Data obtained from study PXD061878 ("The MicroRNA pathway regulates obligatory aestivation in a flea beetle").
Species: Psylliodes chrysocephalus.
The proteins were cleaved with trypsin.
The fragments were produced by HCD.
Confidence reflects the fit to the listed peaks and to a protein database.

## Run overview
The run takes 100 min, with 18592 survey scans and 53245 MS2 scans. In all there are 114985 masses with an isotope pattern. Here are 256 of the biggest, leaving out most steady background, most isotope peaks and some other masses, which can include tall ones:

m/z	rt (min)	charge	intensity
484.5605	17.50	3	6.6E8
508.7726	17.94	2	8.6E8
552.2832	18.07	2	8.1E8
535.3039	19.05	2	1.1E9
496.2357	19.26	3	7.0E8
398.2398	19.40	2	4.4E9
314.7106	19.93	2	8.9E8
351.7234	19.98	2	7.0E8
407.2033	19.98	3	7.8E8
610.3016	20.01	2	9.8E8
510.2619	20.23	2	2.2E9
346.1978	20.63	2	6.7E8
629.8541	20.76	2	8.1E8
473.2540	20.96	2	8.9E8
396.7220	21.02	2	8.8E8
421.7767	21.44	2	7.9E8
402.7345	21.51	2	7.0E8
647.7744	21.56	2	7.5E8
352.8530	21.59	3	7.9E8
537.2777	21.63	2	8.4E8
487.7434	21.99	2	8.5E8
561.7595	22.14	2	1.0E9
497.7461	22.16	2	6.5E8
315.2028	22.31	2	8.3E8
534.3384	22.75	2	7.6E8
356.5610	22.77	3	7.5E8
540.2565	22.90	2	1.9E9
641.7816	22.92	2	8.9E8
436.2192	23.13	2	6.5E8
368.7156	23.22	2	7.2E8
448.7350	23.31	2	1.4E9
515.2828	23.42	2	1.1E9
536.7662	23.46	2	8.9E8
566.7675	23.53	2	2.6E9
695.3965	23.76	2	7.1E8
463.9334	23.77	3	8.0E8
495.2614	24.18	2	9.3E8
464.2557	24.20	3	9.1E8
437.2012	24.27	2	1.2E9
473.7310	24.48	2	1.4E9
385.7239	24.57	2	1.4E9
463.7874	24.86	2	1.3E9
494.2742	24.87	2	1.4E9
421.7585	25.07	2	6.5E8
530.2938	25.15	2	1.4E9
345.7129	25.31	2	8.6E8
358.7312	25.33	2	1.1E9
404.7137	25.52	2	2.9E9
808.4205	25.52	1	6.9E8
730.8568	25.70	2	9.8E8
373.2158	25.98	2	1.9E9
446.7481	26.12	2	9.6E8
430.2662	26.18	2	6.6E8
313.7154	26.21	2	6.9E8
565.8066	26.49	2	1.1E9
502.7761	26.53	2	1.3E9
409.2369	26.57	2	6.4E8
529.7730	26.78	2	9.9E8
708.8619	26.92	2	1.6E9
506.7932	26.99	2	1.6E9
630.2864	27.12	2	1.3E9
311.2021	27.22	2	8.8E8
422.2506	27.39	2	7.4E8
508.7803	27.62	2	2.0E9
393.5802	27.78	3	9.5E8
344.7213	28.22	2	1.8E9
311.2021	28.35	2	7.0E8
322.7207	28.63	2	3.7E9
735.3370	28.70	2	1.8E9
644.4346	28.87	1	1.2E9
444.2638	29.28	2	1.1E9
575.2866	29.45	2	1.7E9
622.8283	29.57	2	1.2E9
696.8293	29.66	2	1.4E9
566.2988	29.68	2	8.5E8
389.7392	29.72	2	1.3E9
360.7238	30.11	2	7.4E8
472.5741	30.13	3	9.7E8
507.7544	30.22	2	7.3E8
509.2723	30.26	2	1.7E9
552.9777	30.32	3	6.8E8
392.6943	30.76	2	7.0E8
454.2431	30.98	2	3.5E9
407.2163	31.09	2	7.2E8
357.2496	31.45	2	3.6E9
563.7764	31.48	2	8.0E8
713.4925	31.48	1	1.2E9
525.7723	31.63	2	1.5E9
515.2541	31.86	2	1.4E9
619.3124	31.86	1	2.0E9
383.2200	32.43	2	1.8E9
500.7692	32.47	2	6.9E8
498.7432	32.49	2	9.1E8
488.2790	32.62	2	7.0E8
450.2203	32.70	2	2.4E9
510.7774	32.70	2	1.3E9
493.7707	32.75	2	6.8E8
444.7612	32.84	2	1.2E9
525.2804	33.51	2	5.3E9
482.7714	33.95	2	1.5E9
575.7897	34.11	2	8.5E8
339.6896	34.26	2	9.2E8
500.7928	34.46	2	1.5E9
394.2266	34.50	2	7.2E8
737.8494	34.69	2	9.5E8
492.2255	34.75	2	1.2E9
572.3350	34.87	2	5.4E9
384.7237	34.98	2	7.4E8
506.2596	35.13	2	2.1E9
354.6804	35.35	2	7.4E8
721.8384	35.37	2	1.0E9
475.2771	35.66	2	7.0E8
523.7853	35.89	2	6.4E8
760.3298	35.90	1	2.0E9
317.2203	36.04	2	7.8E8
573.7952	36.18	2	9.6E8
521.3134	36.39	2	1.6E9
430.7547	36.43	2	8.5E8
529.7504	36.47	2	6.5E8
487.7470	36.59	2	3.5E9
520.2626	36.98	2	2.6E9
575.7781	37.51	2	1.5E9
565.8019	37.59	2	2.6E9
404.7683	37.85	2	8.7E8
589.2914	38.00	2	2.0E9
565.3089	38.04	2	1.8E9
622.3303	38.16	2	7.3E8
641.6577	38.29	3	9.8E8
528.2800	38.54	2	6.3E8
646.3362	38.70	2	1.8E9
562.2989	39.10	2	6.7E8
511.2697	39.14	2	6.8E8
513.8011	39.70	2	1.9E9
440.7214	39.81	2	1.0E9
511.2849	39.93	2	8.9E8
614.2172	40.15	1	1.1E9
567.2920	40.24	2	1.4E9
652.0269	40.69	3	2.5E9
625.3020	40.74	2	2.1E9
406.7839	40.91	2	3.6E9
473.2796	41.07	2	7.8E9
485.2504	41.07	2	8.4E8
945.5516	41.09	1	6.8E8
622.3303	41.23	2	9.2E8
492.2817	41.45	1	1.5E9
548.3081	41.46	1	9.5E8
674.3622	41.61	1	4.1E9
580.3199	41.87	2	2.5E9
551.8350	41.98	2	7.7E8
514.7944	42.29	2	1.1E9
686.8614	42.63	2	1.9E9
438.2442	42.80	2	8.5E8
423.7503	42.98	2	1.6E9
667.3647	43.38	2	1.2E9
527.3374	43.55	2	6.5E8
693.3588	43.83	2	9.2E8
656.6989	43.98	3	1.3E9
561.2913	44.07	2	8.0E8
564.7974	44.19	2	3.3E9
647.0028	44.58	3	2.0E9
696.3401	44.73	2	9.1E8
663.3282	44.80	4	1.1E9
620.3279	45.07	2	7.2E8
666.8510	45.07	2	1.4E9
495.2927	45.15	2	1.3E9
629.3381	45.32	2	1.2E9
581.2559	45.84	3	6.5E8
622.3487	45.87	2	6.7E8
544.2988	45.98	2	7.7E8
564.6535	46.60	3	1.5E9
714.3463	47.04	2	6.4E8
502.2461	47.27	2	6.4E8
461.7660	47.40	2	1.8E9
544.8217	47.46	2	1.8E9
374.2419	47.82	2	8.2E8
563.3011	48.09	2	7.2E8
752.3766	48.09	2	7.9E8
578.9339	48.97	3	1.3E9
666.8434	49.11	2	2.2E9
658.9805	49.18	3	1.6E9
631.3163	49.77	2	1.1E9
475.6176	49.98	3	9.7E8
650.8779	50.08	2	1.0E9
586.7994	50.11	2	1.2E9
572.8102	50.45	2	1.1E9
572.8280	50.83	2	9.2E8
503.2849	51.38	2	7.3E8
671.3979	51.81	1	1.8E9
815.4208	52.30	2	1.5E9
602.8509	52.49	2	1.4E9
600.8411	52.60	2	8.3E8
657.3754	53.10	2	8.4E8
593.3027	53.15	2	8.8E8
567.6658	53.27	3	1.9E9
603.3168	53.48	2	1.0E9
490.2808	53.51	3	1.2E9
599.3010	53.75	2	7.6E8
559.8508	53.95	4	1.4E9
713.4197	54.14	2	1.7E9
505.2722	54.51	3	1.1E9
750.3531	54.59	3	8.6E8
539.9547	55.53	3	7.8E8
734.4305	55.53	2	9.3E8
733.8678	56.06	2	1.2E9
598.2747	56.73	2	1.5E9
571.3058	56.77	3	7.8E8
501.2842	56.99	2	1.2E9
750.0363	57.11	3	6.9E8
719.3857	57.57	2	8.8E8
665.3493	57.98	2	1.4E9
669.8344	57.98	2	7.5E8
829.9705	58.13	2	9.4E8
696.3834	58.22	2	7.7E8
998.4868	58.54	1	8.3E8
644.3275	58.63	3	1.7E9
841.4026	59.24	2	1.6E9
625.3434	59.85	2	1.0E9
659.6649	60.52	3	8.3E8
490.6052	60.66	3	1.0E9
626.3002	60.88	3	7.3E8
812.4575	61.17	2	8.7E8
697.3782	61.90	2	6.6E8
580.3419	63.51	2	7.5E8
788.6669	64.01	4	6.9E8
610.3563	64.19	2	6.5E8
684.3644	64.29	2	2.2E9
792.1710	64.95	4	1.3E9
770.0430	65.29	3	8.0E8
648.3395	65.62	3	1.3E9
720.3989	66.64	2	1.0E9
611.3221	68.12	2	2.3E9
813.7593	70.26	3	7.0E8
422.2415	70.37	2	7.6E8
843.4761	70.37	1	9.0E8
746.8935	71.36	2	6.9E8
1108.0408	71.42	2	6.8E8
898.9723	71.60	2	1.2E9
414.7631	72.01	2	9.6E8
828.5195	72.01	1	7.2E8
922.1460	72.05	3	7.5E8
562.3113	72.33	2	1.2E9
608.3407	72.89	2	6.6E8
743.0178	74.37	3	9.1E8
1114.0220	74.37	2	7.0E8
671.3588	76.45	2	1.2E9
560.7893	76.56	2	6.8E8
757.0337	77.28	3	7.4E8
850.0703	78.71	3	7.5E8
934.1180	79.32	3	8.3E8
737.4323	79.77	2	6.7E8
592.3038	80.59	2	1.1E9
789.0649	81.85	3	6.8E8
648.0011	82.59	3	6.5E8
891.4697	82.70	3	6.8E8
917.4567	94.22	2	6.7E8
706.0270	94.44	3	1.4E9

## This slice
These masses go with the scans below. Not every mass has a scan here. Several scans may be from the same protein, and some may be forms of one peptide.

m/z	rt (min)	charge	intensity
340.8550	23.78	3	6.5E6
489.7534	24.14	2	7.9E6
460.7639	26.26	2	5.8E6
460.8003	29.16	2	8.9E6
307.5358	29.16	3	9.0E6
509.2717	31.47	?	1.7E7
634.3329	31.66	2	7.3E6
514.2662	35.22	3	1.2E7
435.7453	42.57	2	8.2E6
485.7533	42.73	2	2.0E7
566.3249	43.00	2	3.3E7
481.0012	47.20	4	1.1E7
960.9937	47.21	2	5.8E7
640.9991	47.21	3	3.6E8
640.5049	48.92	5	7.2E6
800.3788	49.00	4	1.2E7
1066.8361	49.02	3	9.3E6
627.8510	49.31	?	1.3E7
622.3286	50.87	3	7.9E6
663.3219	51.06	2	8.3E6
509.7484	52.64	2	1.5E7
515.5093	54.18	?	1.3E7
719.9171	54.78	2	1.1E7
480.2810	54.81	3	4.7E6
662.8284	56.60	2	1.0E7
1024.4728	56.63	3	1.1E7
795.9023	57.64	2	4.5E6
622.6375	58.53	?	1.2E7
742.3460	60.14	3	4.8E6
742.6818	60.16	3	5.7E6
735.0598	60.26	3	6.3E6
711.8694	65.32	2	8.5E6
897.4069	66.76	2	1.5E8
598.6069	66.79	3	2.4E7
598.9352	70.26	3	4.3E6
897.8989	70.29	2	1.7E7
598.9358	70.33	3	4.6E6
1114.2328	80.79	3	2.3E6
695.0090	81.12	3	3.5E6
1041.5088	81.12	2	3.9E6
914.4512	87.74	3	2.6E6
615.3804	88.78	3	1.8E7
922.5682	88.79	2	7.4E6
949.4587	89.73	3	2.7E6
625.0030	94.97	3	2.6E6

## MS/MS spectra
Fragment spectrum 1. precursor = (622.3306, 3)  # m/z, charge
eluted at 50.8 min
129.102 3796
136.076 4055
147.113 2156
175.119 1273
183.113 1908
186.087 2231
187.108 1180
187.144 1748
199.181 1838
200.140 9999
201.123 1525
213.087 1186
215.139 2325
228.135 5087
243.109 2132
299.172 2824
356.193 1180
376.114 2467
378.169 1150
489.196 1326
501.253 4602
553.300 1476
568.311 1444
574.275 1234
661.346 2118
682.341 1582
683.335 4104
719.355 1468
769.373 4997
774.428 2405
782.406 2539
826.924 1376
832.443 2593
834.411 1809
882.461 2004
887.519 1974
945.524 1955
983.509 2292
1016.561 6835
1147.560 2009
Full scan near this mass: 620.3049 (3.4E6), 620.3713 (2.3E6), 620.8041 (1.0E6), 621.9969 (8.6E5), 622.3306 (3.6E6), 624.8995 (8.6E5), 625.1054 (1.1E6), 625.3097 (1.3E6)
Peak annotations:
y1+	147.113
y5+	553.300
y6+	682.341
y7+	769.373
y8+	882.461
y9+	983.509
b6+	683.335
b7+	782.406
y1-H2O+	129.102
y2-H2O+	200.140
y2-NH3+	201.123
a2+	187.108
Proposed sequence: DVKPNEVVTLSESFTAK at M+1
Conf.: near certain, 99%

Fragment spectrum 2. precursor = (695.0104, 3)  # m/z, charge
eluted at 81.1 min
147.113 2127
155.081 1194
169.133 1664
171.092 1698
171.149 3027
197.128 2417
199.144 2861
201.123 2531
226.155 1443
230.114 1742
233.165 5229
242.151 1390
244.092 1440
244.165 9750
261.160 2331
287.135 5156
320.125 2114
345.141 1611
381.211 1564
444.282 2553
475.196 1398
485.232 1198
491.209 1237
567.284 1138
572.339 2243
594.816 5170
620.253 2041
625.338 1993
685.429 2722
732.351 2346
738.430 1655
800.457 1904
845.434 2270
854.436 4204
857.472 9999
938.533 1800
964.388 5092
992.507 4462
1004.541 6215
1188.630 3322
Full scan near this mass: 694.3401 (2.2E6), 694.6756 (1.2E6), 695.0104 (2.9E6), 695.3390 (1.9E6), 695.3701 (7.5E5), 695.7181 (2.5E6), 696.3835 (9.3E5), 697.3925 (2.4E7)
Peak annotations:
y1+	147.113
y2+	244.165
y4+	444.282
y5+	572.339
y6+	685.429
y7+	800.457
y8+	857.472
y9+	1004.541
b2+	261.160
b4+	491.209
b5+	620.253
b8+	964.388
y2-H2O+	226.155
a2+	233.165
int. SL	201.123
int. TQ	230.114
int. LQ	242.151
int. QD	244.092
int. FGD	320.125
int. TQD	345.141
Proposed sequence: LFDDETQDLFGDLQSLPK at M+2
Conf.: near certain, 99%

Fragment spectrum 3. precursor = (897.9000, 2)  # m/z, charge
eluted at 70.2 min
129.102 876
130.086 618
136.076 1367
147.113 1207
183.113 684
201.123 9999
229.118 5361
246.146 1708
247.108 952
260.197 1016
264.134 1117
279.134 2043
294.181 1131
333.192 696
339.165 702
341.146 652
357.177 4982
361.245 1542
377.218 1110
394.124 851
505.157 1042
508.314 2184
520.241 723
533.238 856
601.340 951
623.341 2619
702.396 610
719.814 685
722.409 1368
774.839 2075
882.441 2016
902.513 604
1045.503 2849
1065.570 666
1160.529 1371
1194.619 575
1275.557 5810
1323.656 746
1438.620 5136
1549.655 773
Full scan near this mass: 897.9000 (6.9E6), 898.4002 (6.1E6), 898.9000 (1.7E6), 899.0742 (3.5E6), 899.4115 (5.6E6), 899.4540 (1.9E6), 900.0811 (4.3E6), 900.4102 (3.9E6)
Peak annotations:
y1+	147.113
y2+	260.197
y3+	361.245
y4+	508.314
y5+	623.341
y6+	722.409
y7+	882.441
y8+	1045.503
y9+	1160.529
y10+	1275.557
y11+	1438.620
y11++	719.814
b2+	229.118
b3+	357.177
b4+	520.241
y1-H2O+	129.102
y1-NH3+	130.086
y12-NH3+	1549.655
y12-H2O++	774.839
b3-H2O+	339.165
a2+	201.123
int. YN[+0.9840]D	394.124
imm. Y	136.076
Proposed sequence: DLQYN[+0.9840]DYC[+57.0215]VDFTLK
Conf.: near certain, 99%

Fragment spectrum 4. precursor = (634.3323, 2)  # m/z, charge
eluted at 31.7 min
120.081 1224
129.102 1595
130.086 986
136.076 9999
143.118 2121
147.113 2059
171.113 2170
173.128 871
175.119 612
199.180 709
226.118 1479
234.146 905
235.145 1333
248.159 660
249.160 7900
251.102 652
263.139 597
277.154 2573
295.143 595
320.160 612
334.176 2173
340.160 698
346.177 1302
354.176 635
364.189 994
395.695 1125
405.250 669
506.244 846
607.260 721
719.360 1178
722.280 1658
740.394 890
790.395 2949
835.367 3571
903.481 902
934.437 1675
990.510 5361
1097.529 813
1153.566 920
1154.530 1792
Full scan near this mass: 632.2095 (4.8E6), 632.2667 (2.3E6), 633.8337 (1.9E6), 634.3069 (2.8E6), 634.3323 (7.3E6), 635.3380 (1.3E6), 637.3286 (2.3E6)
Peak annotations:
y1+	147.113
y2+	248.159
y4+	506.244
y6+	719.360
y7+	790.395
y7++	395.695
y8+	903.481
y9+	990.510
y10+	1153.566
b2+	277.154
b3+	364.189
y1-H2O+	129.102
y1-NH3+	130.086
b3-H2O+	346.177
a2+	249.160
int. YS	251.102
imm. Y	136.076
Proposed sequence: IYSIANVEETK at M+1
Conf.: near certain, 99%

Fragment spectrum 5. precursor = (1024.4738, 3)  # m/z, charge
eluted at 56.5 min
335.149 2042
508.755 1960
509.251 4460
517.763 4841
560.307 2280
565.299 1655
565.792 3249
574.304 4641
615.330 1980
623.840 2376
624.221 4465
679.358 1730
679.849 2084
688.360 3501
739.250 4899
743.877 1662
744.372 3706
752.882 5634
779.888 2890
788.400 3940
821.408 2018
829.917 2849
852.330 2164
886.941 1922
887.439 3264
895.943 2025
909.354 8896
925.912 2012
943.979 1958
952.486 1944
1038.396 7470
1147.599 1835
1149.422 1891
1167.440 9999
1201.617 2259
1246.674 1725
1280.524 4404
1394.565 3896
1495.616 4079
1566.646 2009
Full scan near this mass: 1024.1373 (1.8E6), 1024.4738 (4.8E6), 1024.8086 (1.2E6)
Peak annotations:
y2+	335.149
y4+	624.221
y5+	739.250
y6+	852.330
y7+	909.354
y8+	1038.396
y9+	1167.440
y10+	1280.524
y11+	1394.565
y12+	1495.616
y13+	1566.646
b9++	517.763
b10+	1147.599
b10++	574.304
b11+	1246.674
b11++	623.840
b12++	688.360
b13++	752.882
b14++	788.400
b16++	895.943
b17++	952.486
y9-H2O+	1149.422
b6-NH3+	679.358
b9-H2O++	508.755
b9-NH3++	509.251
b10-H2O++	565.299
b10-NH3++	565.792
b11-NH3++	615.330
b12-NH3++	679.849
b13-H2O++	743.877
b13-NH3++	744.372
b14-NH3++	779.888
b15-H2O++	829.917
b16-H2O++	886.941
b16-NH3++	887.439
b17-NH3++	943.979
Proposed sequence: QFVHIASHNIVEEATNLEEGLDC[+57.0215]EC[+57.0215]R at M+1
Conf.: near certain, 99%

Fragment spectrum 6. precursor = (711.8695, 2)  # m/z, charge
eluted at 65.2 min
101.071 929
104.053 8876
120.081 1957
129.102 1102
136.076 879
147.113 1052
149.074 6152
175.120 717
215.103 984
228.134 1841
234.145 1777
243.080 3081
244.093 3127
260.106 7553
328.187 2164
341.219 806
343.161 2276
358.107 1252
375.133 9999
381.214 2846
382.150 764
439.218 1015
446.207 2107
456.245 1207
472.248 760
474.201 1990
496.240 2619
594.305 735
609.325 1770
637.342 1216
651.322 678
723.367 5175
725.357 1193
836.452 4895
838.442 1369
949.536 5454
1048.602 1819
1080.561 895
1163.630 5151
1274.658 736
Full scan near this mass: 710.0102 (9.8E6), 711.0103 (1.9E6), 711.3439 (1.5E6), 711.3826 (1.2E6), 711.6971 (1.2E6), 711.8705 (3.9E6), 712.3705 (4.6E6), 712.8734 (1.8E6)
Peak annotations:
y1+	147.113
y2+	234.145
y3+	381.214
y4+	496.240
y5+	609.325
y6+	723.367
y7+	836.452
y8+	949.536
y9+	1048.602
y10+	1163.630
b2+	260.106
b3+	375.133
b4+	474.201
y1-H2O+	129.102
y11-NH3+	1274.658
y11-H2O++	637.342
b2-NH3+	243.080
b3-NH3+	358.107
a4+	446.207
int. DV	215.103
int. IN	228.134
int. QD	244.093
int. DVL	328.187
int. LIN	341.219
int. QDV	343.161
int. QDVL	456.245
imm. Q	101.071
imm. M	104.053
imm. F	120.081
Proposed sequence: MQDVLINLDFSK
Conf.: near certain, 99%

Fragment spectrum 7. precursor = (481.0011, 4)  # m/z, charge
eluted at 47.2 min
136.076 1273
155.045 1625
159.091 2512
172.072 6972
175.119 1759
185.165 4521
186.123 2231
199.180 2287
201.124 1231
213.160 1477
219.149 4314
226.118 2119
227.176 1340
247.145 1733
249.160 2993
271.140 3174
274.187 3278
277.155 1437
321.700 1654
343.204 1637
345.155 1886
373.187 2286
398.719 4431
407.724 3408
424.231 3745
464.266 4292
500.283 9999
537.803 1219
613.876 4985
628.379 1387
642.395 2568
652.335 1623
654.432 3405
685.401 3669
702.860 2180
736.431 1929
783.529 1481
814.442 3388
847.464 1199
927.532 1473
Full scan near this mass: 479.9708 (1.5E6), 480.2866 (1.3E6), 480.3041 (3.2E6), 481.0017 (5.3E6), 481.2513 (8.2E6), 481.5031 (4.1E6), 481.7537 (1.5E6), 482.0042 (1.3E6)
Peak annotations:
y1+	175.119
y2+	274.187
y4+	500.283
y5+	628.379
y6+	685.401
y6++	343.204
y7+	814.442
y7++	407.724
y8+	927.532
y8++	464.266
y9++	537.803
y11++	652.335
y12++	702.860
b2+	172.072
b3+	271.140
y7-H2O++	398.719
b2-NH3+	155.045
int. GK	186.123
int. VT	201.124
int. VF-CO	219.149
int. VF	247.145
Proposed sequence: GNVFVTDNFLEGKPEVR
Conf.: near certain, 99%

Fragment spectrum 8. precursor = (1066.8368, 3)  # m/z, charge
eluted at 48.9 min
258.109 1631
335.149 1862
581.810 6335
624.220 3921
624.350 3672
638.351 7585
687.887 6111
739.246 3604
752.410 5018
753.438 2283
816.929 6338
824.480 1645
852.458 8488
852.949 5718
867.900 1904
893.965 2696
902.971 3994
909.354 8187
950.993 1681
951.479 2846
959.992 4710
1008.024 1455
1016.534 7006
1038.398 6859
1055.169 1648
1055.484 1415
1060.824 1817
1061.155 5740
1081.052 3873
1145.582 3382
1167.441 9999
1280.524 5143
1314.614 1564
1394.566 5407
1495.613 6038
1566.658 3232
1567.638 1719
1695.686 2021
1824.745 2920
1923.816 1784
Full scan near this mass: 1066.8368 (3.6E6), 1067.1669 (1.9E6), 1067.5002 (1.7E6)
Peak annotations:
y2+	335.149
y4+	624.220
y5+	739.246
y7+	909.354
y8+	1038.398
y9+	1167.441
y10+	1280.524
y11+	1394.566
y12+	1495.613
y13+	1566.658
y14+	1695.686
y15+	1824.745
y16+	1923.816
b6+	753.438
b7+	824.480
b10++	581.810
b11++	638.351
b12++	687.887
b13++	752.410
b14++	816.929
b16++	902.971
b17++	959.992
b18++	1016.534
b19++	1081.052
b20++	1145.582
b16-H2O++	893.965
b17-H2O++	950.993
b17-NH3++	951.479
b18-NH3++	1008.024
prec-H2O+++	1060.824
prec-NH3+++	1061.155
Proposed sequence: KQFVHIASHNIVEEATNLEEGLDC[+57.0215]EC[+57.0215]R
Conf.: near certain, 99%

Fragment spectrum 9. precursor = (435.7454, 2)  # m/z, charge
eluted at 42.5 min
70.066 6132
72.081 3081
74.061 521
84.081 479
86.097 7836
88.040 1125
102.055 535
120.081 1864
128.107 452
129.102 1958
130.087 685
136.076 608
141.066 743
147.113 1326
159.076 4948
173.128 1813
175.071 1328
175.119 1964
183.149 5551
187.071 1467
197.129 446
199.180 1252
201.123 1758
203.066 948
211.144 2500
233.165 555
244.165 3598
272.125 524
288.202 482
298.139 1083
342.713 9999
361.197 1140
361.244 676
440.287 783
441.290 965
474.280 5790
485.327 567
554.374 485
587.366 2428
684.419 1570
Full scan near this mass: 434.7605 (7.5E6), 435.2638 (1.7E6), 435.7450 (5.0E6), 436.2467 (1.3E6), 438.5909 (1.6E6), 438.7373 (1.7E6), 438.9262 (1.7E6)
Peak annotations:
y1+	175.119
y2+	361.197
y3+	474.280
y4+	587.366
y5+	684.419
y5++	342.713
b2+	187.071
a1+	88.040
a2+	159.076
int. PI-CO	183.149
int. PI	211.144
imm. P	70.066
imm. L/I	86.097
Proposed sequence: DAPIIWR
Conf.: near certain, 99%

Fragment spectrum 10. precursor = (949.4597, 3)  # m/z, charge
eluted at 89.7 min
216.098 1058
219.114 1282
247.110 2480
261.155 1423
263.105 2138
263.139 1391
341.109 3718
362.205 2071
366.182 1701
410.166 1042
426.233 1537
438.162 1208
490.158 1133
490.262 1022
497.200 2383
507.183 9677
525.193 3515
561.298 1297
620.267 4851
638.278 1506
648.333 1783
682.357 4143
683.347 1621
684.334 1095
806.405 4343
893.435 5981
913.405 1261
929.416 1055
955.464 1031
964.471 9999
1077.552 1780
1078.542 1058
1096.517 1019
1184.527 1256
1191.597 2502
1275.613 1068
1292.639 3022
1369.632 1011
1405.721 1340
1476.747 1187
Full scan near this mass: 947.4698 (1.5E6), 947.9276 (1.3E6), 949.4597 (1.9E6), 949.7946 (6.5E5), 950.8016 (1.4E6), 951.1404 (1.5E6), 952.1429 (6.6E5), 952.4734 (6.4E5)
Peak annotations:
y2+	261.155
y3+	362.205
y4+	490.262
y5+	561.298
y6+	648.333
y8+	806.405
y9+	893.435
y10+	964.471
y11+	1077.552
y12+	1191.597
y13+	1292.639
y14+	1405.721
y15+	1476.747
b3+	341.109
b4+	438.162
b5+	525.193
b6+	638.278
b8+	913.405
b11+	1184.527
y13-NH3+	1275.613
b5-H2O+	507.183
b6-H2O+	620.267
a4+	410.166
a5+	497.200
int. TN	216.098
int. PSLQ	426.233
Proposed sequence: [-17.0265]-QDNPSLQFEAAWALTNIASGTSAQTNK
Conf.: near certain, 99%

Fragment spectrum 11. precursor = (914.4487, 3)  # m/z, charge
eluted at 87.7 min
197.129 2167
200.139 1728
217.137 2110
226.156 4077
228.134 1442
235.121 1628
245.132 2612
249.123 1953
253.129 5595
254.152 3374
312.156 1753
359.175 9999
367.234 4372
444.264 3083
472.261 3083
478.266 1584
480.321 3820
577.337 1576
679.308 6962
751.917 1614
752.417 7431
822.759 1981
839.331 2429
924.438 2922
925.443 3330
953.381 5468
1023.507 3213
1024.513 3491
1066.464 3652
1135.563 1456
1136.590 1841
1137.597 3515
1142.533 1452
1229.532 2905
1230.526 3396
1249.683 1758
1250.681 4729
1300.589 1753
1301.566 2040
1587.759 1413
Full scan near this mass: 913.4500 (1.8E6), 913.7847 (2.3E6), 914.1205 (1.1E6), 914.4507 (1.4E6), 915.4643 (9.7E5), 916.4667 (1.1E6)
Peak annotations:
y6+	679.308
y7+	839.331
y8+	953.381
y9+	1066.464
y10+	1229.532
b2+	245.132
b3+	359.175
b4+	472.261
a2+	217.137
a4+	444.264
int. PVIG	367.234
int. PVIGL	480.321
y10+ 13C	1230.526
Proposed sequence: IMNIPVIGLIEN[+0.9840]MAYINC[+57.0215]PSC[+57.0215]STK at M+2
Conf.: very likely, 85%
Other contenders: IMNIPVIGLIENMAYINC[+57.0215]PSC[+57.0215]STK at M+3 [long shot, 5%]
The extra dalton could be deamidation or an isotope peak.

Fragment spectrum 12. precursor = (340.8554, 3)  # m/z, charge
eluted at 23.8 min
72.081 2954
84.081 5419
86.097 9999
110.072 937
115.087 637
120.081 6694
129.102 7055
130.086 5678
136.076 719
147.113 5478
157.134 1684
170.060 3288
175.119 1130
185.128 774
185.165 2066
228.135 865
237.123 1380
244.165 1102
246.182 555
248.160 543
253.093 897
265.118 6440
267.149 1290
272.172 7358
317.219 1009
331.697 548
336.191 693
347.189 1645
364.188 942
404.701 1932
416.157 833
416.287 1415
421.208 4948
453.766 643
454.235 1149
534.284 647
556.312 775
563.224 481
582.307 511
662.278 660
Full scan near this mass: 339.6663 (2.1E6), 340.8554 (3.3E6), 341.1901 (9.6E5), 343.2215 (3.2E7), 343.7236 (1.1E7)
Peak annotations:
y1+	147.113
y2+	246.182
y4+	556.312
y5++	347.189
y6++	404.701
y7++	454.235
y1-H2O+	129.102
y1-NH3+	130.086
a2+	185.165
int. DH	253.093
int. DHY	416.157
int. DHYF	563.224
imm. V	72.081
imm. K-NH3	84.081
imm. L/I	86.097
imm. H	110.072
imm. F	120.081
imm. Y	136.076
Proposed sequence: LVDHYFVK
Conf.: near certain, 99%

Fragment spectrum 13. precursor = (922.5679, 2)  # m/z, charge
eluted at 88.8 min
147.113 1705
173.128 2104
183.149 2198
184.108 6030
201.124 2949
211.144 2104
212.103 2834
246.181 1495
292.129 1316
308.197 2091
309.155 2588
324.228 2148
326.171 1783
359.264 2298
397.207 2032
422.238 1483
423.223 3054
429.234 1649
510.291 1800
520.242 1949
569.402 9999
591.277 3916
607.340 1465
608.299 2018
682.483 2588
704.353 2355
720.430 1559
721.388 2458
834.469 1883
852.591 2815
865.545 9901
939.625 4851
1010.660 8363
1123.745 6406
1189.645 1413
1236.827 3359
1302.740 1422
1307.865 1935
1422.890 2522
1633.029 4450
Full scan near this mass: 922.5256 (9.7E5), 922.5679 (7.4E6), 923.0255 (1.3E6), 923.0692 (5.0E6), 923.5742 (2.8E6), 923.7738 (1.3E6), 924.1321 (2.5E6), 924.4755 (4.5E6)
Peak annotations:
y1+	147.113
y2+	246.181
y3+	359.264
y5+	569.402
y6+	682.483
y8+	852.591
y9+	939.625
y10+	1010.660
y11+	1123.745
y12+	1236.827
y13+	1307.865
y14+	1422.890
y16+	1633.029
y17++	865.545
b2+	212.103
b3+	309.155
b4+	422.238
b6+	608.299
b7+	721.388
b8+	834.469
b3-NH3+	292.129
b5-NH3+	520.242
b6-NH3+	591.277
a2+	184.108
int. PI-CO	183.149
int. PI	211.144
int. PPI	308.197
int. ILP	324.228
int. PID	326.171
int. PIDA	397.207
int. PPID	423.223
int. PIDAL	510.291
int. PPIDAL	607.340
Proposed sequence: NPPIDALIASGILPILVK
Conf.: near certain, 99%

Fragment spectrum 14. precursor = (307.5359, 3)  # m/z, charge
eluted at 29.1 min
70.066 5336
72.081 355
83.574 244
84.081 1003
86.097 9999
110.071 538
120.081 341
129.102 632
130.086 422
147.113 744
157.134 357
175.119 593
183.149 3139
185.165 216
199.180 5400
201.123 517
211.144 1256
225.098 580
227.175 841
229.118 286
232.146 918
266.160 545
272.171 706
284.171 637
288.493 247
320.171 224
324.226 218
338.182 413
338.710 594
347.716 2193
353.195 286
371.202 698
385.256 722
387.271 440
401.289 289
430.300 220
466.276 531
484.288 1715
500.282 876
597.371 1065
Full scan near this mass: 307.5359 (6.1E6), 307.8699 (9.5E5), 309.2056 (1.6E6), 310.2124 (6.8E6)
Peak annotations:
y1+	147.113
y2+	284.171
y3+	371.202
y4+	484.288
y5+	597.371
y6++	347.716
y6+++	232.146
b2+	227.175
b3+	324.226
y1-H2O+	129.102
y1-NH3+	130.086
y2-H2O+	266.160
y3-H2O+	353.195
y4-H2O+	466.276
y6-H2O++	338.710
a2+	199.180
int. IP-CO	183.149
int. LS	201.123
int. IP	211.144
int. SH	225.098
int. LSH-H2O	320.171
int. LSH	338.182
imm. P	70.066
imm. K-NH3	84.081
imm. L/I	86.097
imm. H	110.071
Proposed sequence: LIPLLSHK
Conf.: near certain, 99%

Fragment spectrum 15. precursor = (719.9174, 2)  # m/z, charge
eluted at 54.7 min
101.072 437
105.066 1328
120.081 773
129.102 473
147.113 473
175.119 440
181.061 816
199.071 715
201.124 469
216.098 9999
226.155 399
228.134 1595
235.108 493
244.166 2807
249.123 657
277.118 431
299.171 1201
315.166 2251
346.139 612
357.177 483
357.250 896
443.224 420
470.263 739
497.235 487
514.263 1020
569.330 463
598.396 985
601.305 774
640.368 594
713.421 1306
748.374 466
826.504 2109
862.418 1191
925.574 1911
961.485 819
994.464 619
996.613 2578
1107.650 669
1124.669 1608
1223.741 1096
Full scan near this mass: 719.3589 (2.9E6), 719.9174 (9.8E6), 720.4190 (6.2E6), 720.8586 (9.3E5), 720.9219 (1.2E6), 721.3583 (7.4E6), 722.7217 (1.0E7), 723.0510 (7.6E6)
Peak annotations:
y1+	147.113
y2+	244.166
y3+	357.250
y6+	598.396
y7+	713.421
y8+	826.504
y9+	925.574
y10+	996.613
y11+	1124.669
y12+	1223.741
b2+	216.098
b3+	315.166
b4+	443.224
b5+	514.263
y1-H2O+	129.102
y2-H2O+	226.155
y11-NH3+	1107.650
b2-NH3+	199.071
b5-NH3+	497.235
int. QV	228.134
int. VQA	299.171
int. IDAG	357.177
imm. Q	101.072
Proposed sequence: SQVQAVIDAGLLPK
Conf.: near certain, 99%

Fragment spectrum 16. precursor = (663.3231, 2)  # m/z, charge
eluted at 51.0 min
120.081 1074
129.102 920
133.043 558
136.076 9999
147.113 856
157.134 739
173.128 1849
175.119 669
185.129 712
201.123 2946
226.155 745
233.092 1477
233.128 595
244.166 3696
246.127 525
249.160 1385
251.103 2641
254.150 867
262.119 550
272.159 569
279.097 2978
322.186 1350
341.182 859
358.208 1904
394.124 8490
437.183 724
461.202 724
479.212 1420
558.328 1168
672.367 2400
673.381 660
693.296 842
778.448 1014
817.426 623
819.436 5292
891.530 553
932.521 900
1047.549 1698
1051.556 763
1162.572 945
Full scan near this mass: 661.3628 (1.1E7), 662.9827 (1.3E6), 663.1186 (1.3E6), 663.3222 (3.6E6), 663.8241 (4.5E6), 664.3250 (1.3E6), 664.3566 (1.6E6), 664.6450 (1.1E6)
Peak annotations:
y1+	147.113
y2+	244.166
y3+	358.208
y5+	558.328
y6+	672.367
y7+	819.436
y8+	932.521
y9+	1047.549
y10+	1162.572
b2+	279.097
b3+	394.124
y1-H2O+	129.102
y2-H2O+	226.155
y3-NH3+	341.182
a2+	251.103
int. SL-CO	173.128
int. SL	201.123
int. FN	262.119
imm. F	120.081
imm. Y	136.076
Proposed sequence: YDDIFNSLNPK
Conf.: near certain, 99%

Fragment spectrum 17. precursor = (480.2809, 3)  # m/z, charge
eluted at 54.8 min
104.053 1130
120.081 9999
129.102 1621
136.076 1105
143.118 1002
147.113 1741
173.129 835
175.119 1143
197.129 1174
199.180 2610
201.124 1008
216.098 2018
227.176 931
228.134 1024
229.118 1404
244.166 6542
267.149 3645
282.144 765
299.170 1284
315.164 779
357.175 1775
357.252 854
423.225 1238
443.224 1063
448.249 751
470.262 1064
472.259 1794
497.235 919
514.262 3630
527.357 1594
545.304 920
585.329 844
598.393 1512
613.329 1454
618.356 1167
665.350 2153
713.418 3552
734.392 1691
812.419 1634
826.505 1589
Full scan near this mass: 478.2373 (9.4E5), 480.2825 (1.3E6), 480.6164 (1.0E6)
The same neutral mass as scan 15, in a different charge state and at about the same time. The peaks in common include scan 15's b4+, b5+, y1+, y2+, y3+, y6+, y7+ and y8+.
Peak annotations:
y1+	147.113
y2+	244.166
y3+	357.252
y5+	527.357
y6+	598.393
y7+	713.418
y8+	826.505
b2+	216.098
b3+	315.164
b4+	443.224
b5+	514.262
b6+	613.329
y1-H2O+	129.102
b5-NH3+	497.235
int. VQA	299.170
int. IDAG	357.175
Proposed sequence: SQVQAVIDAGLLPK
Conf.: near certain, 99%

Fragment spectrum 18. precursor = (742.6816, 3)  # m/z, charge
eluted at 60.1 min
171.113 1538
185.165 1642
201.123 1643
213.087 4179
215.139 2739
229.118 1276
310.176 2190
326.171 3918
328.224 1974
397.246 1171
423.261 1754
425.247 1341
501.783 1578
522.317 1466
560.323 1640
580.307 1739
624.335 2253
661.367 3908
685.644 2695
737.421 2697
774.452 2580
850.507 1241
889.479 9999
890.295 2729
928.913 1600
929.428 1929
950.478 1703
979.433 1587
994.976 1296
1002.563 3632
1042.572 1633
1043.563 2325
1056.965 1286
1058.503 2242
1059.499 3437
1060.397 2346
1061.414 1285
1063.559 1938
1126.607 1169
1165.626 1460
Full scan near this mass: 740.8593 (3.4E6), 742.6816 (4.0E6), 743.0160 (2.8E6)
Peak annotations:
y2+	310.176
y3+	423.261
y4+	560.323
y5+	661.367
y6+	774.452
y7+	889.479
y8+	1002.563
y8++	501.783
y9+	1165.626
y16++	928.913
y17++	979.433
y18+++	685.644
b2+	171.113
Proposed sequence: LGPTDDSGDSDYIDITHLYK at M+1
Conf.: near certain, 99%

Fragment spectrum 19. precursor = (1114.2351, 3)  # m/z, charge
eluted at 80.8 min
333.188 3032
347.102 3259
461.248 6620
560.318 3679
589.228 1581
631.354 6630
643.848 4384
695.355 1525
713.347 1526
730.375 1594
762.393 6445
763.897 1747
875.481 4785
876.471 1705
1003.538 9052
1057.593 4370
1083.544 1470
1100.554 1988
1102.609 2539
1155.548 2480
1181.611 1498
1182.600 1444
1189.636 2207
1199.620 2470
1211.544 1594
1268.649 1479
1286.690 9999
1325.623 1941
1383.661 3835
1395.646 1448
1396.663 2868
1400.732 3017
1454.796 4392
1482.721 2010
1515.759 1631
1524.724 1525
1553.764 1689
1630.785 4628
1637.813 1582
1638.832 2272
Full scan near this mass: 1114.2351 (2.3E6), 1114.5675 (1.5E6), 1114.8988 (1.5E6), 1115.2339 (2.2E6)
Peak annotations:
y3+	333.188
y4+	461.248
y5+	560.318
y6+	631.354
y7+	762.393
y8+	875.481
y9+	1003.538
y10+	1102.609
y11+	1189.636
y12+	1286.690
y12++	643.848
y13+	1400.732
y14+	1515.759
y15+	1630.785
b7+	730.375
b10+	1100.554
b11+	1199.620
b7-NH3+	713.347
b11-H2O+	1181.611
b11-NH3+	1182.600
Proposed sequence: SLSNTNLEQLVQQAAIDDNPSVQLMAVQSAR
Conf.: near certain, 99%

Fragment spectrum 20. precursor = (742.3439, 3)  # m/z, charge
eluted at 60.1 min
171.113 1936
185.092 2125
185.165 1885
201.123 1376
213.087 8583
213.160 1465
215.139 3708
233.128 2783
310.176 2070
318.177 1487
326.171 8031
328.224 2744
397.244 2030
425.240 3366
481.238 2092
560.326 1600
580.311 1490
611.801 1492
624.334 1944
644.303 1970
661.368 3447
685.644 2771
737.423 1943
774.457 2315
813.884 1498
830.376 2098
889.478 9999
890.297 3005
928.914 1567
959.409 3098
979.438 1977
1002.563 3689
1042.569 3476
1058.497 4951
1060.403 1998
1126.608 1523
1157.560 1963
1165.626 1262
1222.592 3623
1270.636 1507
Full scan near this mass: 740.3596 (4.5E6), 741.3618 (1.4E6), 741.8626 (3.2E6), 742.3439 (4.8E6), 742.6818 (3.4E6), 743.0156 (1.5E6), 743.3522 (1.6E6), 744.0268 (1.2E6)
Peak annotations:
y2+	310.176
y5+	661.368
y6+	774.457
y7+	889.478
y8+	1002.563
y9+	1165.626
y14++	813.884
y16++	928.914
y17++	979.438
y18+++	685.644
b2+	171.113
b11+	1060.403
Proposed sequence: LGPTDDSGDSDYIDITHLYK
Conf.: near certain, 99%

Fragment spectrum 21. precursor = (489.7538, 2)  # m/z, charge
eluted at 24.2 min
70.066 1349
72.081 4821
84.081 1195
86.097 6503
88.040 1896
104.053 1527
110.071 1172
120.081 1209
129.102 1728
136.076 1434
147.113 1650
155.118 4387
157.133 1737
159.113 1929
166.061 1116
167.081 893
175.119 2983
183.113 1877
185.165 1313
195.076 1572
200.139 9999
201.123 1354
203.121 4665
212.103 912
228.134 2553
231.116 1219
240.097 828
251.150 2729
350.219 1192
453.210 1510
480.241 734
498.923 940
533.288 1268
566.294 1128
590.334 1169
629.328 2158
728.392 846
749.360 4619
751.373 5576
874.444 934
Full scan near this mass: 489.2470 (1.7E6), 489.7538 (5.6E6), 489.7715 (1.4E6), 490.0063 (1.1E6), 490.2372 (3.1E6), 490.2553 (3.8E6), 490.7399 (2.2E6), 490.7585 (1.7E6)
Peak annotations:
y1+	175.119
y3+	453.210
y4+	566.294
y6+	751.373
b2+	228.134
a2+	200.139
imm. L/I	86.097
imm. D	88.040
imm. Y	136.076
Proposed sequence: NLGQIYDR
Conf.: near certain, 98%

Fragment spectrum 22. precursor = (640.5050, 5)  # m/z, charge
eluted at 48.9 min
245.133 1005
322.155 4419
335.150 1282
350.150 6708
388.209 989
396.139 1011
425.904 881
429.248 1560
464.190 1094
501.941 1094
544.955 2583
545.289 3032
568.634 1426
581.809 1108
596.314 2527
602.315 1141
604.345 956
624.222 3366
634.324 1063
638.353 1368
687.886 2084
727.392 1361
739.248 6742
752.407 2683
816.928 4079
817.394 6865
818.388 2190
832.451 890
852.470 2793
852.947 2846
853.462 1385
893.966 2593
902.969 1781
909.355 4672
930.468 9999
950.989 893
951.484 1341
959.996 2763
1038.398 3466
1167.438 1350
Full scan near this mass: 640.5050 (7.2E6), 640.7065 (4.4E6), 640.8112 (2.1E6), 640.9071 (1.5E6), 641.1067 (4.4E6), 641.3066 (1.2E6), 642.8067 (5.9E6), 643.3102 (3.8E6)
The same neutral mass as scan 8, in a different charge state and at about the same time. Shared peaks include scan 8's b16++, b17++, y2+, y4+, y5+, y7+, y8+ and y9+.
Peak annotations:
y2+	335.150
y3+	464.190
y4+	624.222
y5+	739.248
y7+	909.355
y8+	1038.398
y9+	1167.438
b10++	581.809
b10+++	388.209
b11++	638.353
b11+++	425.904
b12++	687.886
b13++	752.407
b13+++	501.941
b14++	816.928
b14+++	544.955
b15+++	568.634
b16++	902.969
b16+++	602.315
b17++	959.996
b16-H2O++	893.966
b17-H2O++	950.989
b17-NH3++	951.484
b14+++ 13C	545.289
Proposed sequence: KQFVHIASHNIVEEATNLEEGLDC[+57.0215]EC[+57.0215]R
Conf.: near certain, 99%

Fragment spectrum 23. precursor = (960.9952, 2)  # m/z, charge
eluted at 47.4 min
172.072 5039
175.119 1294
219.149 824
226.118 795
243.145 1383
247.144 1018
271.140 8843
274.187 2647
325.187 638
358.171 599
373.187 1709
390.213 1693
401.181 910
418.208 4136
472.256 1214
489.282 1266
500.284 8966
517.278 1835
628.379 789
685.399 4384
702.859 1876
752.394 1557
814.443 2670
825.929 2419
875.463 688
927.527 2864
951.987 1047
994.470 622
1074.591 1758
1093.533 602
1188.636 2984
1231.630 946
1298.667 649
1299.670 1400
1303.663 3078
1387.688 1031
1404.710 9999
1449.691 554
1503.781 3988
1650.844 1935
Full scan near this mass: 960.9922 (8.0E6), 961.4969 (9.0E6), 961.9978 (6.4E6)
The same neutral mass as scan 7, in a different charge state and at about the same time. Shared peaks include scan 7's y1+, y2+, y4+, y5+, y6+, y7+, y8+ and y12++.
Peak annotations:
y1+	175.119
y2+	274.187
y4+	500.284
y5+	628.379
y6+	685.399
y7+	814.443
y8+	927.527
y9+	1074.591
y10+	1188.636
y11+	1303.663
y12+	1404.710
y12++	702.859
y13+	1503.781
y13++	752.394
y14+	1650.844
y14++	825.929
y15++	875.463
b2+	172.072
b3+	271.140
b4+	418.208
b5+	517.278
b9+	994.470
y12-NH3+	1387.688
b4-NH3+	401.181
a3+	243.145
a4+	390.213
a5+	489.282
prec-H2O++	951.987
int. VF-CO	219.149
int. VF	247.144
Proposed sequence: GNVFVTDNFLEGKPEVR
Conf.: near certain, 99%

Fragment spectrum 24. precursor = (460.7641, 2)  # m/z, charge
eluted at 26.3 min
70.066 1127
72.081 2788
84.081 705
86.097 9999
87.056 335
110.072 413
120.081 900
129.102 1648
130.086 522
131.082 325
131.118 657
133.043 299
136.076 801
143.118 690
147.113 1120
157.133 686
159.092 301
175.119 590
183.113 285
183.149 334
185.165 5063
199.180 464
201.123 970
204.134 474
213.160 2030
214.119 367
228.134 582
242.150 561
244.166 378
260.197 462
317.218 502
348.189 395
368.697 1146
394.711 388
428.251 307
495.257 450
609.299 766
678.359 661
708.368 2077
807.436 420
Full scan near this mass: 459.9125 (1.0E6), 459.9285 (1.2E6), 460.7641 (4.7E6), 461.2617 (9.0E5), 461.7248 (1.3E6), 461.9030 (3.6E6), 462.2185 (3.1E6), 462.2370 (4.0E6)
Peak annotations:
y1+	147.113
y3+	348.189
y4+	495.257
y5+	609.299
y6+	708.368
y7+	807.436
b2+	213.160
y1-H2O+	129.102
y1-NH3+	130.086
a2+	185.165
int. VN	214.119
imm. V	72.081
imm. K-NH3	84.081
imm. L/I	86.097
imm. N	87.056
imm. F	120.081
Proposed sequence: IVVNFNSK
Conf.: near certain, 99%

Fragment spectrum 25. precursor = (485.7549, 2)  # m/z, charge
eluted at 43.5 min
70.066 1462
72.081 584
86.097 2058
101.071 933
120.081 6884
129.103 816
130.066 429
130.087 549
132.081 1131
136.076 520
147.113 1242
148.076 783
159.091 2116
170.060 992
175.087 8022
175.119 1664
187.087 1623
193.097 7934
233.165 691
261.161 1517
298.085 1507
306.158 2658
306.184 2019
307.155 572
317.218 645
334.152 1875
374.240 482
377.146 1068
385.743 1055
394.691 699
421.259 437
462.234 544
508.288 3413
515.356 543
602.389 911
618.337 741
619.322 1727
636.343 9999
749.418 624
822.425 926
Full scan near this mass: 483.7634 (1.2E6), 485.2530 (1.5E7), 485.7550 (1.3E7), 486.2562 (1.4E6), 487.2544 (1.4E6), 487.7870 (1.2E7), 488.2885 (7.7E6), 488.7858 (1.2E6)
Peak annotations:
y1+	175.119
y3+	421.259
y4+	508.288
y5+	636.343
y6+	822.425
b2+	334.152
y5-H2O+	618.337
y5-NH3+	619.322
a2+	306.158
int. QSFV	462.234
imm. V	72.081
imm. Q	101.071
imm. F	120.081
imm. W	159.091
Proposed sequence: FWQSFVR at M+1
Conf.: very likely, 90%

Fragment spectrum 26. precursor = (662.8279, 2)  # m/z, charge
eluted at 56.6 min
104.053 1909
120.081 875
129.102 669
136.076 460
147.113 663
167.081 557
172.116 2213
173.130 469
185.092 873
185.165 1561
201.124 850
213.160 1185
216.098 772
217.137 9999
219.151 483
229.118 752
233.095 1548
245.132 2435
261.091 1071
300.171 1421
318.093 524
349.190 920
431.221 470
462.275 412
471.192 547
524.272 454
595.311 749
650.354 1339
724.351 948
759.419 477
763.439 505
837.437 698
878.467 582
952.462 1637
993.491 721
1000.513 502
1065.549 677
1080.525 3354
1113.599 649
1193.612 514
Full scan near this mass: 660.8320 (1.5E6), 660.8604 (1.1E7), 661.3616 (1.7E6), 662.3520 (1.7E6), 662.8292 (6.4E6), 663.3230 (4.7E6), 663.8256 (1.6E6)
Peak annotations:
y1+	147.113
y3+	349.190
y4+	462.275
y6+	650.354
y7+	763.439
y8+	878.467
y9+	993.491
y10+	1080.525
y11+	1193.612
b2+	245.132
y1-H2O+	129.102
y2-NH3+	201.124
y8-NH3++	431.221
a2+	217.137
int. DI	229.118
int. SDD	318.093
imm. M	104.053
Proposed sequence: MLSDDISTLMAK
Conf.: near certain, 99%

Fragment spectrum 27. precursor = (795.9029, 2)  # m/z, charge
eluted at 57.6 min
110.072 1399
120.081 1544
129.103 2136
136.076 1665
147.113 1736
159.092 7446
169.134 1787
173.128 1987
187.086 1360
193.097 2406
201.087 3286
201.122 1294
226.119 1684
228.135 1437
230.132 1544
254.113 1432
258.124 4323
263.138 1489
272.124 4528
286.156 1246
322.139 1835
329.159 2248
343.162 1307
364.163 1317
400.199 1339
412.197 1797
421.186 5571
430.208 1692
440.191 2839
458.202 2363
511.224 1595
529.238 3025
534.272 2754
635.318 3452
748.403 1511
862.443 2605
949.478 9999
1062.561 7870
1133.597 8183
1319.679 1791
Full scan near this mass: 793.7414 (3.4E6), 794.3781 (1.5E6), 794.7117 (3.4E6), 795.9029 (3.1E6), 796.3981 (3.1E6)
Peak annotations:
y1+	147.113
y3+	364.163
y4+	421.186
y5+	534.272
y6+	635.318
y7+	748.403
y8+	862.443
y9+	949.478
y10+	1062.561
y11+	1133.597
y12+	1319.679
b2+	201.087
b3+	272.124
b4+	458.202
b5+	529.238
y1-H2O+	129.103
b3-H2O+	254.113
b4-H2O+	440.191
a4+	430.208
int. IS-CO	173.128
int. IS	201.122
int. NL	228.135
int. AW	258.124
int. AAW	329.159
int. AAWA	400.199
imm. W	159.092
Proposed sequence: EAAWAISNLTIGGC[+57.0215]K
Conf.: near certain, 99%

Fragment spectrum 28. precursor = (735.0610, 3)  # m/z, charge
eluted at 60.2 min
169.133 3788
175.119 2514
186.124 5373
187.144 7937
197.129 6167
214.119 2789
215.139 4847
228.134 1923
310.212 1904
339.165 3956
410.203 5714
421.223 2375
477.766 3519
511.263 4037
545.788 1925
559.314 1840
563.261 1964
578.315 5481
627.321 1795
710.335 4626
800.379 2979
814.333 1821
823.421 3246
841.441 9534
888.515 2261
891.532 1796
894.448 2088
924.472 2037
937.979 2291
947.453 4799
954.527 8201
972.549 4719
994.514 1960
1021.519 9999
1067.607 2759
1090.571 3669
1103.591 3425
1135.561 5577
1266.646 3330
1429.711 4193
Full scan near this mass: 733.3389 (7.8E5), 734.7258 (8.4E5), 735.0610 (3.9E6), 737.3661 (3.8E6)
Peak annotations:
y9+	972.549
y10+	1103.591
y11+	1266.646
y12+	1429.711
y16++	894.448
y17++	937.979
y18++	994.514
b2+	215.139
y9-H2O+	954.527
y9-H2O++	477.766
b2-H2O+	197.129
b3-H2O+	310.212
a2+	187.144
Proposed sequence: ITLSATSVYYMGNIANDLKK at M+1
Conf.: very likely, 90%
Likely co-fragmented peptide: KLTDTPANLLNPTIFSEEAK/3 at m/z 734.73, with y6+ 710.335, y7+ 823.421, b8+ 841.441, y8+ 924.472, y9+ 1021.519, b10+ 1067.607, y10+ 1135.561

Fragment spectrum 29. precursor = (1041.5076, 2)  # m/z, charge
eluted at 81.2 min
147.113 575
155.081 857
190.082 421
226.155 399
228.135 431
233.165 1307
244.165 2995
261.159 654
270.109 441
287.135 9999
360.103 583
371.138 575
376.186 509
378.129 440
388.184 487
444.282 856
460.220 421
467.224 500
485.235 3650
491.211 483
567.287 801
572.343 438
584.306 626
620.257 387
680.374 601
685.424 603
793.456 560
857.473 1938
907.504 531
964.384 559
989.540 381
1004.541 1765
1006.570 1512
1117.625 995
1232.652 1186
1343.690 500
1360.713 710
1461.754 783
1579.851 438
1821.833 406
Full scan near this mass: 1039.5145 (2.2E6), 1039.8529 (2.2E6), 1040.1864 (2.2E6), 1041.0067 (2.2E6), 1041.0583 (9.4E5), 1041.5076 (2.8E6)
Peak annotations:
y1+	147.113
y2+	244.165
y4+	444.282
y5+	572.343
y6+	685.424
y8+	857.473
y9+	1004.541
y10+	1117.625
y11+	1232.652
y12+	1360.713
y13+	1461.754
b2+	261.159
b3+	376.186
b4+	491.211
b5+	620.257
b8+	964.384
y2-H2O+	226.155
y12-NH3+	1343.690
a2+	233.165
int. DDE	360.103
int. FDD	378.129
Proposed sequence: LFDDETQDLFGDLQSLPK at M+1
Conf.: near certain, 99%

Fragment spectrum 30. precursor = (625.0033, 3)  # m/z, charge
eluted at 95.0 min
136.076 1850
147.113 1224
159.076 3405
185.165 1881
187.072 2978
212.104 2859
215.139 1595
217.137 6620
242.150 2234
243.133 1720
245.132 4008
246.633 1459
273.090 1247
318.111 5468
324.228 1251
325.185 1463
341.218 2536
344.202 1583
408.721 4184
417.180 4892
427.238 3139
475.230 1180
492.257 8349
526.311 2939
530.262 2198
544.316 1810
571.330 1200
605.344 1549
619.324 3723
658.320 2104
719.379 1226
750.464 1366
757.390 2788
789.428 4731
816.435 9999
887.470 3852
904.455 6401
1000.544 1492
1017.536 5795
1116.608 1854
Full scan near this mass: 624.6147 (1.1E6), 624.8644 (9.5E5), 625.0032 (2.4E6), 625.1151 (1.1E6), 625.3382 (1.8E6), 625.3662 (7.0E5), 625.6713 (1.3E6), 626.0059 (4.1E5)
Peak annotations:
y1+	147.113
y5+	619.324
y7+	789.428
y8+	904.455
y9+	1017.536
y10+	1116.608
b2+	187.072
b3+	318.111
b4+	417.180
b5+	530.262
b6+	658.320
b7+	757.390
a2+	159.076
int. VIQ	341.218
int. MVI	344.202
Proposed sequence: DAMVIQVVLDGINNMLK
Conf.: near certain, 99%

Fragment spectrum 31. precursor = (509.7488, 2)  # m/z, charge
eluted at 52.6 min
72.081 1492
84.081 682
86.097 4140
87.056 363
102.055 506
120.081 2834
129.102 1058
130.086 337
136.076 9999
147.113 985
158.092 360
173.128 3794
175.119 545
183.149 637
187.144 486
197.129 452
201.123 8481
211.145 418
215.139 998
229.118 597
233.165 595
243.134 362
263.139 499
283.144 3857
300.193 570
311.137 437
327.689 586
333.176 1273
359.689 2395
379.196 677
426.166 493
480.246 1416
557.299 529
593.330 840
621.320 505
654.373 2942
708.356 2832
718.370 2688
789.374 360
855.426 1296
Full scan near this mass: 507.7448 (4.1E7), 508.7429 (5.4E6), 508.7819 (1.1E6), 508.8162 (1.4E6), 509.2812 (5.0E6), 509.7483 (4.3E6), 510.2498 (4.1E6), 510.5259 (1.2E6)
Peak annotations:
y1+	147.113
y3+	333.176
y4+	480.246
y5+	593.330
y6+	708.356
y7+	855.426
b2+	311.137
b3+	426.166
y1-H2O+	129.102
y1-NH3+	130.086
a2+	283.144
int. DI-CO	201.123
int. DI	229.118
imm. K-NH3	84.081
imm. L/I	86.097
imm. E	102.055
imm. F	120.081
imm. Y	136.076
Proposed sequence: YFDIFGEK
Conf.: near certain, 99%

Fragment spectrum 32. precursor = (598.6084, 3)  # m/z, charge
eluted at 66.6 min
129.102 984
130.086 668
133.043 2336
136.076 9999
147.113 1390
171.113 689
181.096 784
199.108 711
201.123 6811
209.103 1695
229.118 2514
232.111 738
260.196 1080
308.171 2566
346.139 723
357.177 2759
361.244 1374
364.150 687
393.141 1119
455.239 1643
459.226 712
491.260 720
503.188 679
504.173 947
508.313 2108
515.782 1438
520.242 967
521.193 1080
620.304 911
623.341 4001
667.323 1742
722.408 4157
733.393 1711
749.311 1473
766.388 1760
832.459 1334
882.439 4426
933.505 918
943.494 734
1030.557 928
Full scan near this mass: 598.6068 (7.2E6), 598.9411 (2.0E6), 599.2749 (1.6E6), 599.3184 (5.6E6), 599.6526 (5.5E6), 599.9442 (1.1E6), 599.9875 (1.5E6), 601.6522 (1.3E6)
Against scan 3, the neutral mass is about 0.98 Da lighter. Shared peaks include scan 3's b4+, y1+, y2+, y3+, y4+, y5+, y6+ and y7+.
Peak annotations:
y1+	147.113
y2+	260.196
y3+	361.244
y4+	508.313
y5+	623.341
y6+	722.408
y7+	882.439
b2+	229.118
b3+	357.177
b4+	520.242
b6+	749.311
y1-H2O+	129.102
y1-NH3+	130.086
a2+	201.123
int. DFT-H2O	346.139
int. DFT	364.150
int. YND	393.141
imm. C(cam)	133.043
imm. Y	136.076
Proposed sequence: DLQYNDYC[+57.0215]VDFTLK
Conf.: near certain, 99%

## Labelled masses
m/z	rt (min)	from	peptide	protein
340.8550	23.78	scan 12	LVDHYFVK	Transglutaminase-like domain-containing protein (A0A9P0CZB0)
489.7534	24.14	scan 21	NLGQIYDR	Achaete scute target 1 (A0A9P0CJ58)
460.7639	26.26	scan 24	IVVNFNSK	Transglutaminase-like domain-containing protein (A0A9P0CZB0)
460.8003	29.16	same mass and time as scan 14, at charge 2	LIPLLSHK	Importin subunit alpha (A0A9P0GFE4)
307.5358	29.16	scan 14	LIPLLSHK	Importin subunit alpha (A0A9P0GFE4)
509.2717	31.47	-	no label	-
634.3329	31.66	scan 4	IYSIANVEETK at M+1	Transglutaminase-like domain-containing protein (A0A9P0CZB0)
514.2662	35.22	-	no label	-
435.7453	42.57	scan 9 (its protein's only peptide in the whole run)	DAPIIWR	Iron-sulfur protein NUBPL (A0A9P0CC58) (rests on one peptide)
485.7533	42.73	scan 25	FWQSFVR at M+1	Myofilin (A0A9P0D7X3)
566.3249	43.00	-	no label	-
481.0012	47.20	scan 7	GNVFVTDNFLEGKPEVR	Apolipophorin (A0A9P0CET2)
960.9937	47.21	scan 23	GNVFVTDNFLEGKPEVR	Apolipophorin (A0A9P0CET2)
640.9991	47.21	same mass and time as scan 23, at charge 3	GNVFVTDNFLEGKPEVR	Apolipophorin (A0A9P0CET2)
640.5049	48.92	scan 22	KQFVHIASHNIVEEATNLEEGLDC[+57.0215]EC[+57.0215]R	Apolipophorin (A0A9P0CET2)
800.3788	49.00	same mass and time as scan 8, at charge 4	KQFVHIASHNIVEEATNLEEGLDC[+57.0215]EC[+57.0215]R	Apolipophorin (A0A9P0CET2)
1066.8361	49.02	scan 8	KQFVHIASHNIVEEATNLEEGLDC[+57.0215]EC[+57.0215]R	Apolipophorin (A0A9P0CET2)
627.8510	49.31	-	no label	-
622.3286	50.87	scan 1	DVKPNEVVTLSESFTAK at M+1	Transglutaminase-like domain-containing protein (A0A9P0CZB0)
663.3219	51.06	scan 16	YDDIFNSLNPK	Achaete scute target 1 (A0A9P0CJ58)
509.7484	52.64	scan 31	YFDIFGEK	Transglutaminase-like domain-containing protein (A0A9P0CZB0)
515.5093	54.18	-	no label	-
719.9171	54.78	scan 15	SQVQAVIDAGLLPK	Importin subunit alpha (A0A9P0GFE4)
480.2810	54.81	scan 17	SQVQAVIDAGLLPK	Importin subunit alpha (A0A9P0GFE4)
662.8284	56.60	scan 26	MLSDDISTLMAK	Achaete scute target 1 (A0A9P0CJ58)
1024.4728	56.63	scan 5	QFVHIASHNIVEEATNLEEGLDC[+57.0215]EC[+57.0215]R at M+1	Apolipophorin (A0A9P0CET2)
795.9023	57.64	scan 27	EAAWAISNLTIGGC[+57.0215]K	Importin subunit alpha (A0A9P0GFE4)
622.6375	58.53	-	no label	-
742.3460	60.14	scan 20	LGPTDDSGDSDYIDITHLYK	Transglutaminase-like domain-containing protein (A0A9P0CZB0)
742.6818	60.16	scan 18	LGPTDDSGDSDYIDITHLYK at M+1	Transglutaminase-like domain-containing protein (A0A9P0CZB0)
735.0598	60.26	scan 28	ITLSATSVYYMGNIANDLKK at M+1	Transglutaminase-like domain-containing protein (A0A9P0CZB0)
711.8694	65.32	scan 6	MQDVLINLDFSK	Achaete scute target 1 (A0A9P0CJ58)
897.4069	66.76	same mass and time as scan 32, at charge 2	DLQYNDYC[+57.0215]VDFTLK	Apolipophorin (A0A9P0CET2)
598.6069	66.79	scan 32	DLQYNDYC[+57.0215]VDFTLK	Apolipophorin (A0A9P0CET2)
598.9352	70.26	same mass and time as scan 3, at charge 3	DLQYN[+0.9840]DYC[+57.0215]VDFTLK	Apolipophorin (A0A9P0CET2)
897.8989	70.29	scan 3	DLQYN[+0.9840]DYC[+57.0215]VDFTLK	Apolipophorin (A0A9P0CET2)
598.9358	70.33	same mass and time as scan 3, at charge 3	DLQYN[+0.9840]DYC[+57.0215]VDFTLK	Apolipophorin (A0A9P0CET2)
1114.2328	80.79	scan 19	SLSNTNLEQLVQQAAIDDNPSVQLMAVQSAR	Importin subunit alpha (A0A9P0GFE4)
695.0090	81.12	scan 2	LFDDETQDLFGDLQSLPK at M+2	a variant or close relative of Achaete scute target 1 (A0A9P0CJ58)
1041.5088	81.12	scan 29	LFDDETQDLFGDLQSLPK at M+1	a variant or close relative of Achaete scute target 1 (A0A9P0CJ58)
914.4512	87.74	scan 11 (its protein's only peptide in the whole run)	IMNIPVIGLIEN[+0.9840]MAYINC[+57.0215]PSC[+57.0215]STK at M+2	Iron-sulfur protein NUBPL (A0A9P0CC58) (rests on one peptide)
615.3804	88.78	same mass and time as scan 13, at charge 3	NPPIDALIASGILPILVK	Importin subunit alpha (A0A9P0GFE4)
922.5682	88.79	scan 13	NPPIDALIASGILPILVK	Importin subunit alpha (A0A9P0GFE4)
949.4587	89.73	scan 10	[-17.0265]-QDNPSLQFEAAWALTNIASGTSAQTNK	Importin subunit alpha (A0A9P0GFE4)
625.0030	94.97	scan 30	DAMVIQVVLDGINNMLK	Importin subunit alpha (A0A9P0GFE4)

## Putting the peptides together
- Scans 1, 4, 12, 18, 20, 24, 28 and 31: 7 peptides of Transglutaminase-like domain-containing protein (PSYICH_LOCUS9563, A0A9P0CZB0). These scans cover residues 321-328, 443-462, 532-551, 579-597, 663-679 and 686-693 of its 707 residues.
- Scans 2, 6, 16, 21, 26 and 29: 5 peptides of Achaete scute target 1 (PSYICH_LOCUS4680, A0A9P0CJ58) or of its close relatives.
- Scans 3, 5, 7, 8, 22, 23 and 32: 4 peptides of Apolipophorin (PSYICH_LOCUS3168, A0A9P0CET2). These scans cover residues 3268-3281 and 3284-3327 of its 3356 residues.
- Scans 9 and 11: 2 peptides of Iron-sulfur protein NUBPL (PSYICH_LOCUS1525, A0A9P0CC58). These scans cover residues 141-147 and 217-240 of its 321 residues.
- Scans 10, 13, 14, 15, 17, 19, 27 and 30: 7 peptides of Importin subunit alpha (PSYICH_LOCUS13684, A0A9P0GFE4). These scans cover residues 63-93, 101-118, 123-149, 286-293, 356-369, 384-398 and 421-437 of its 516 residues.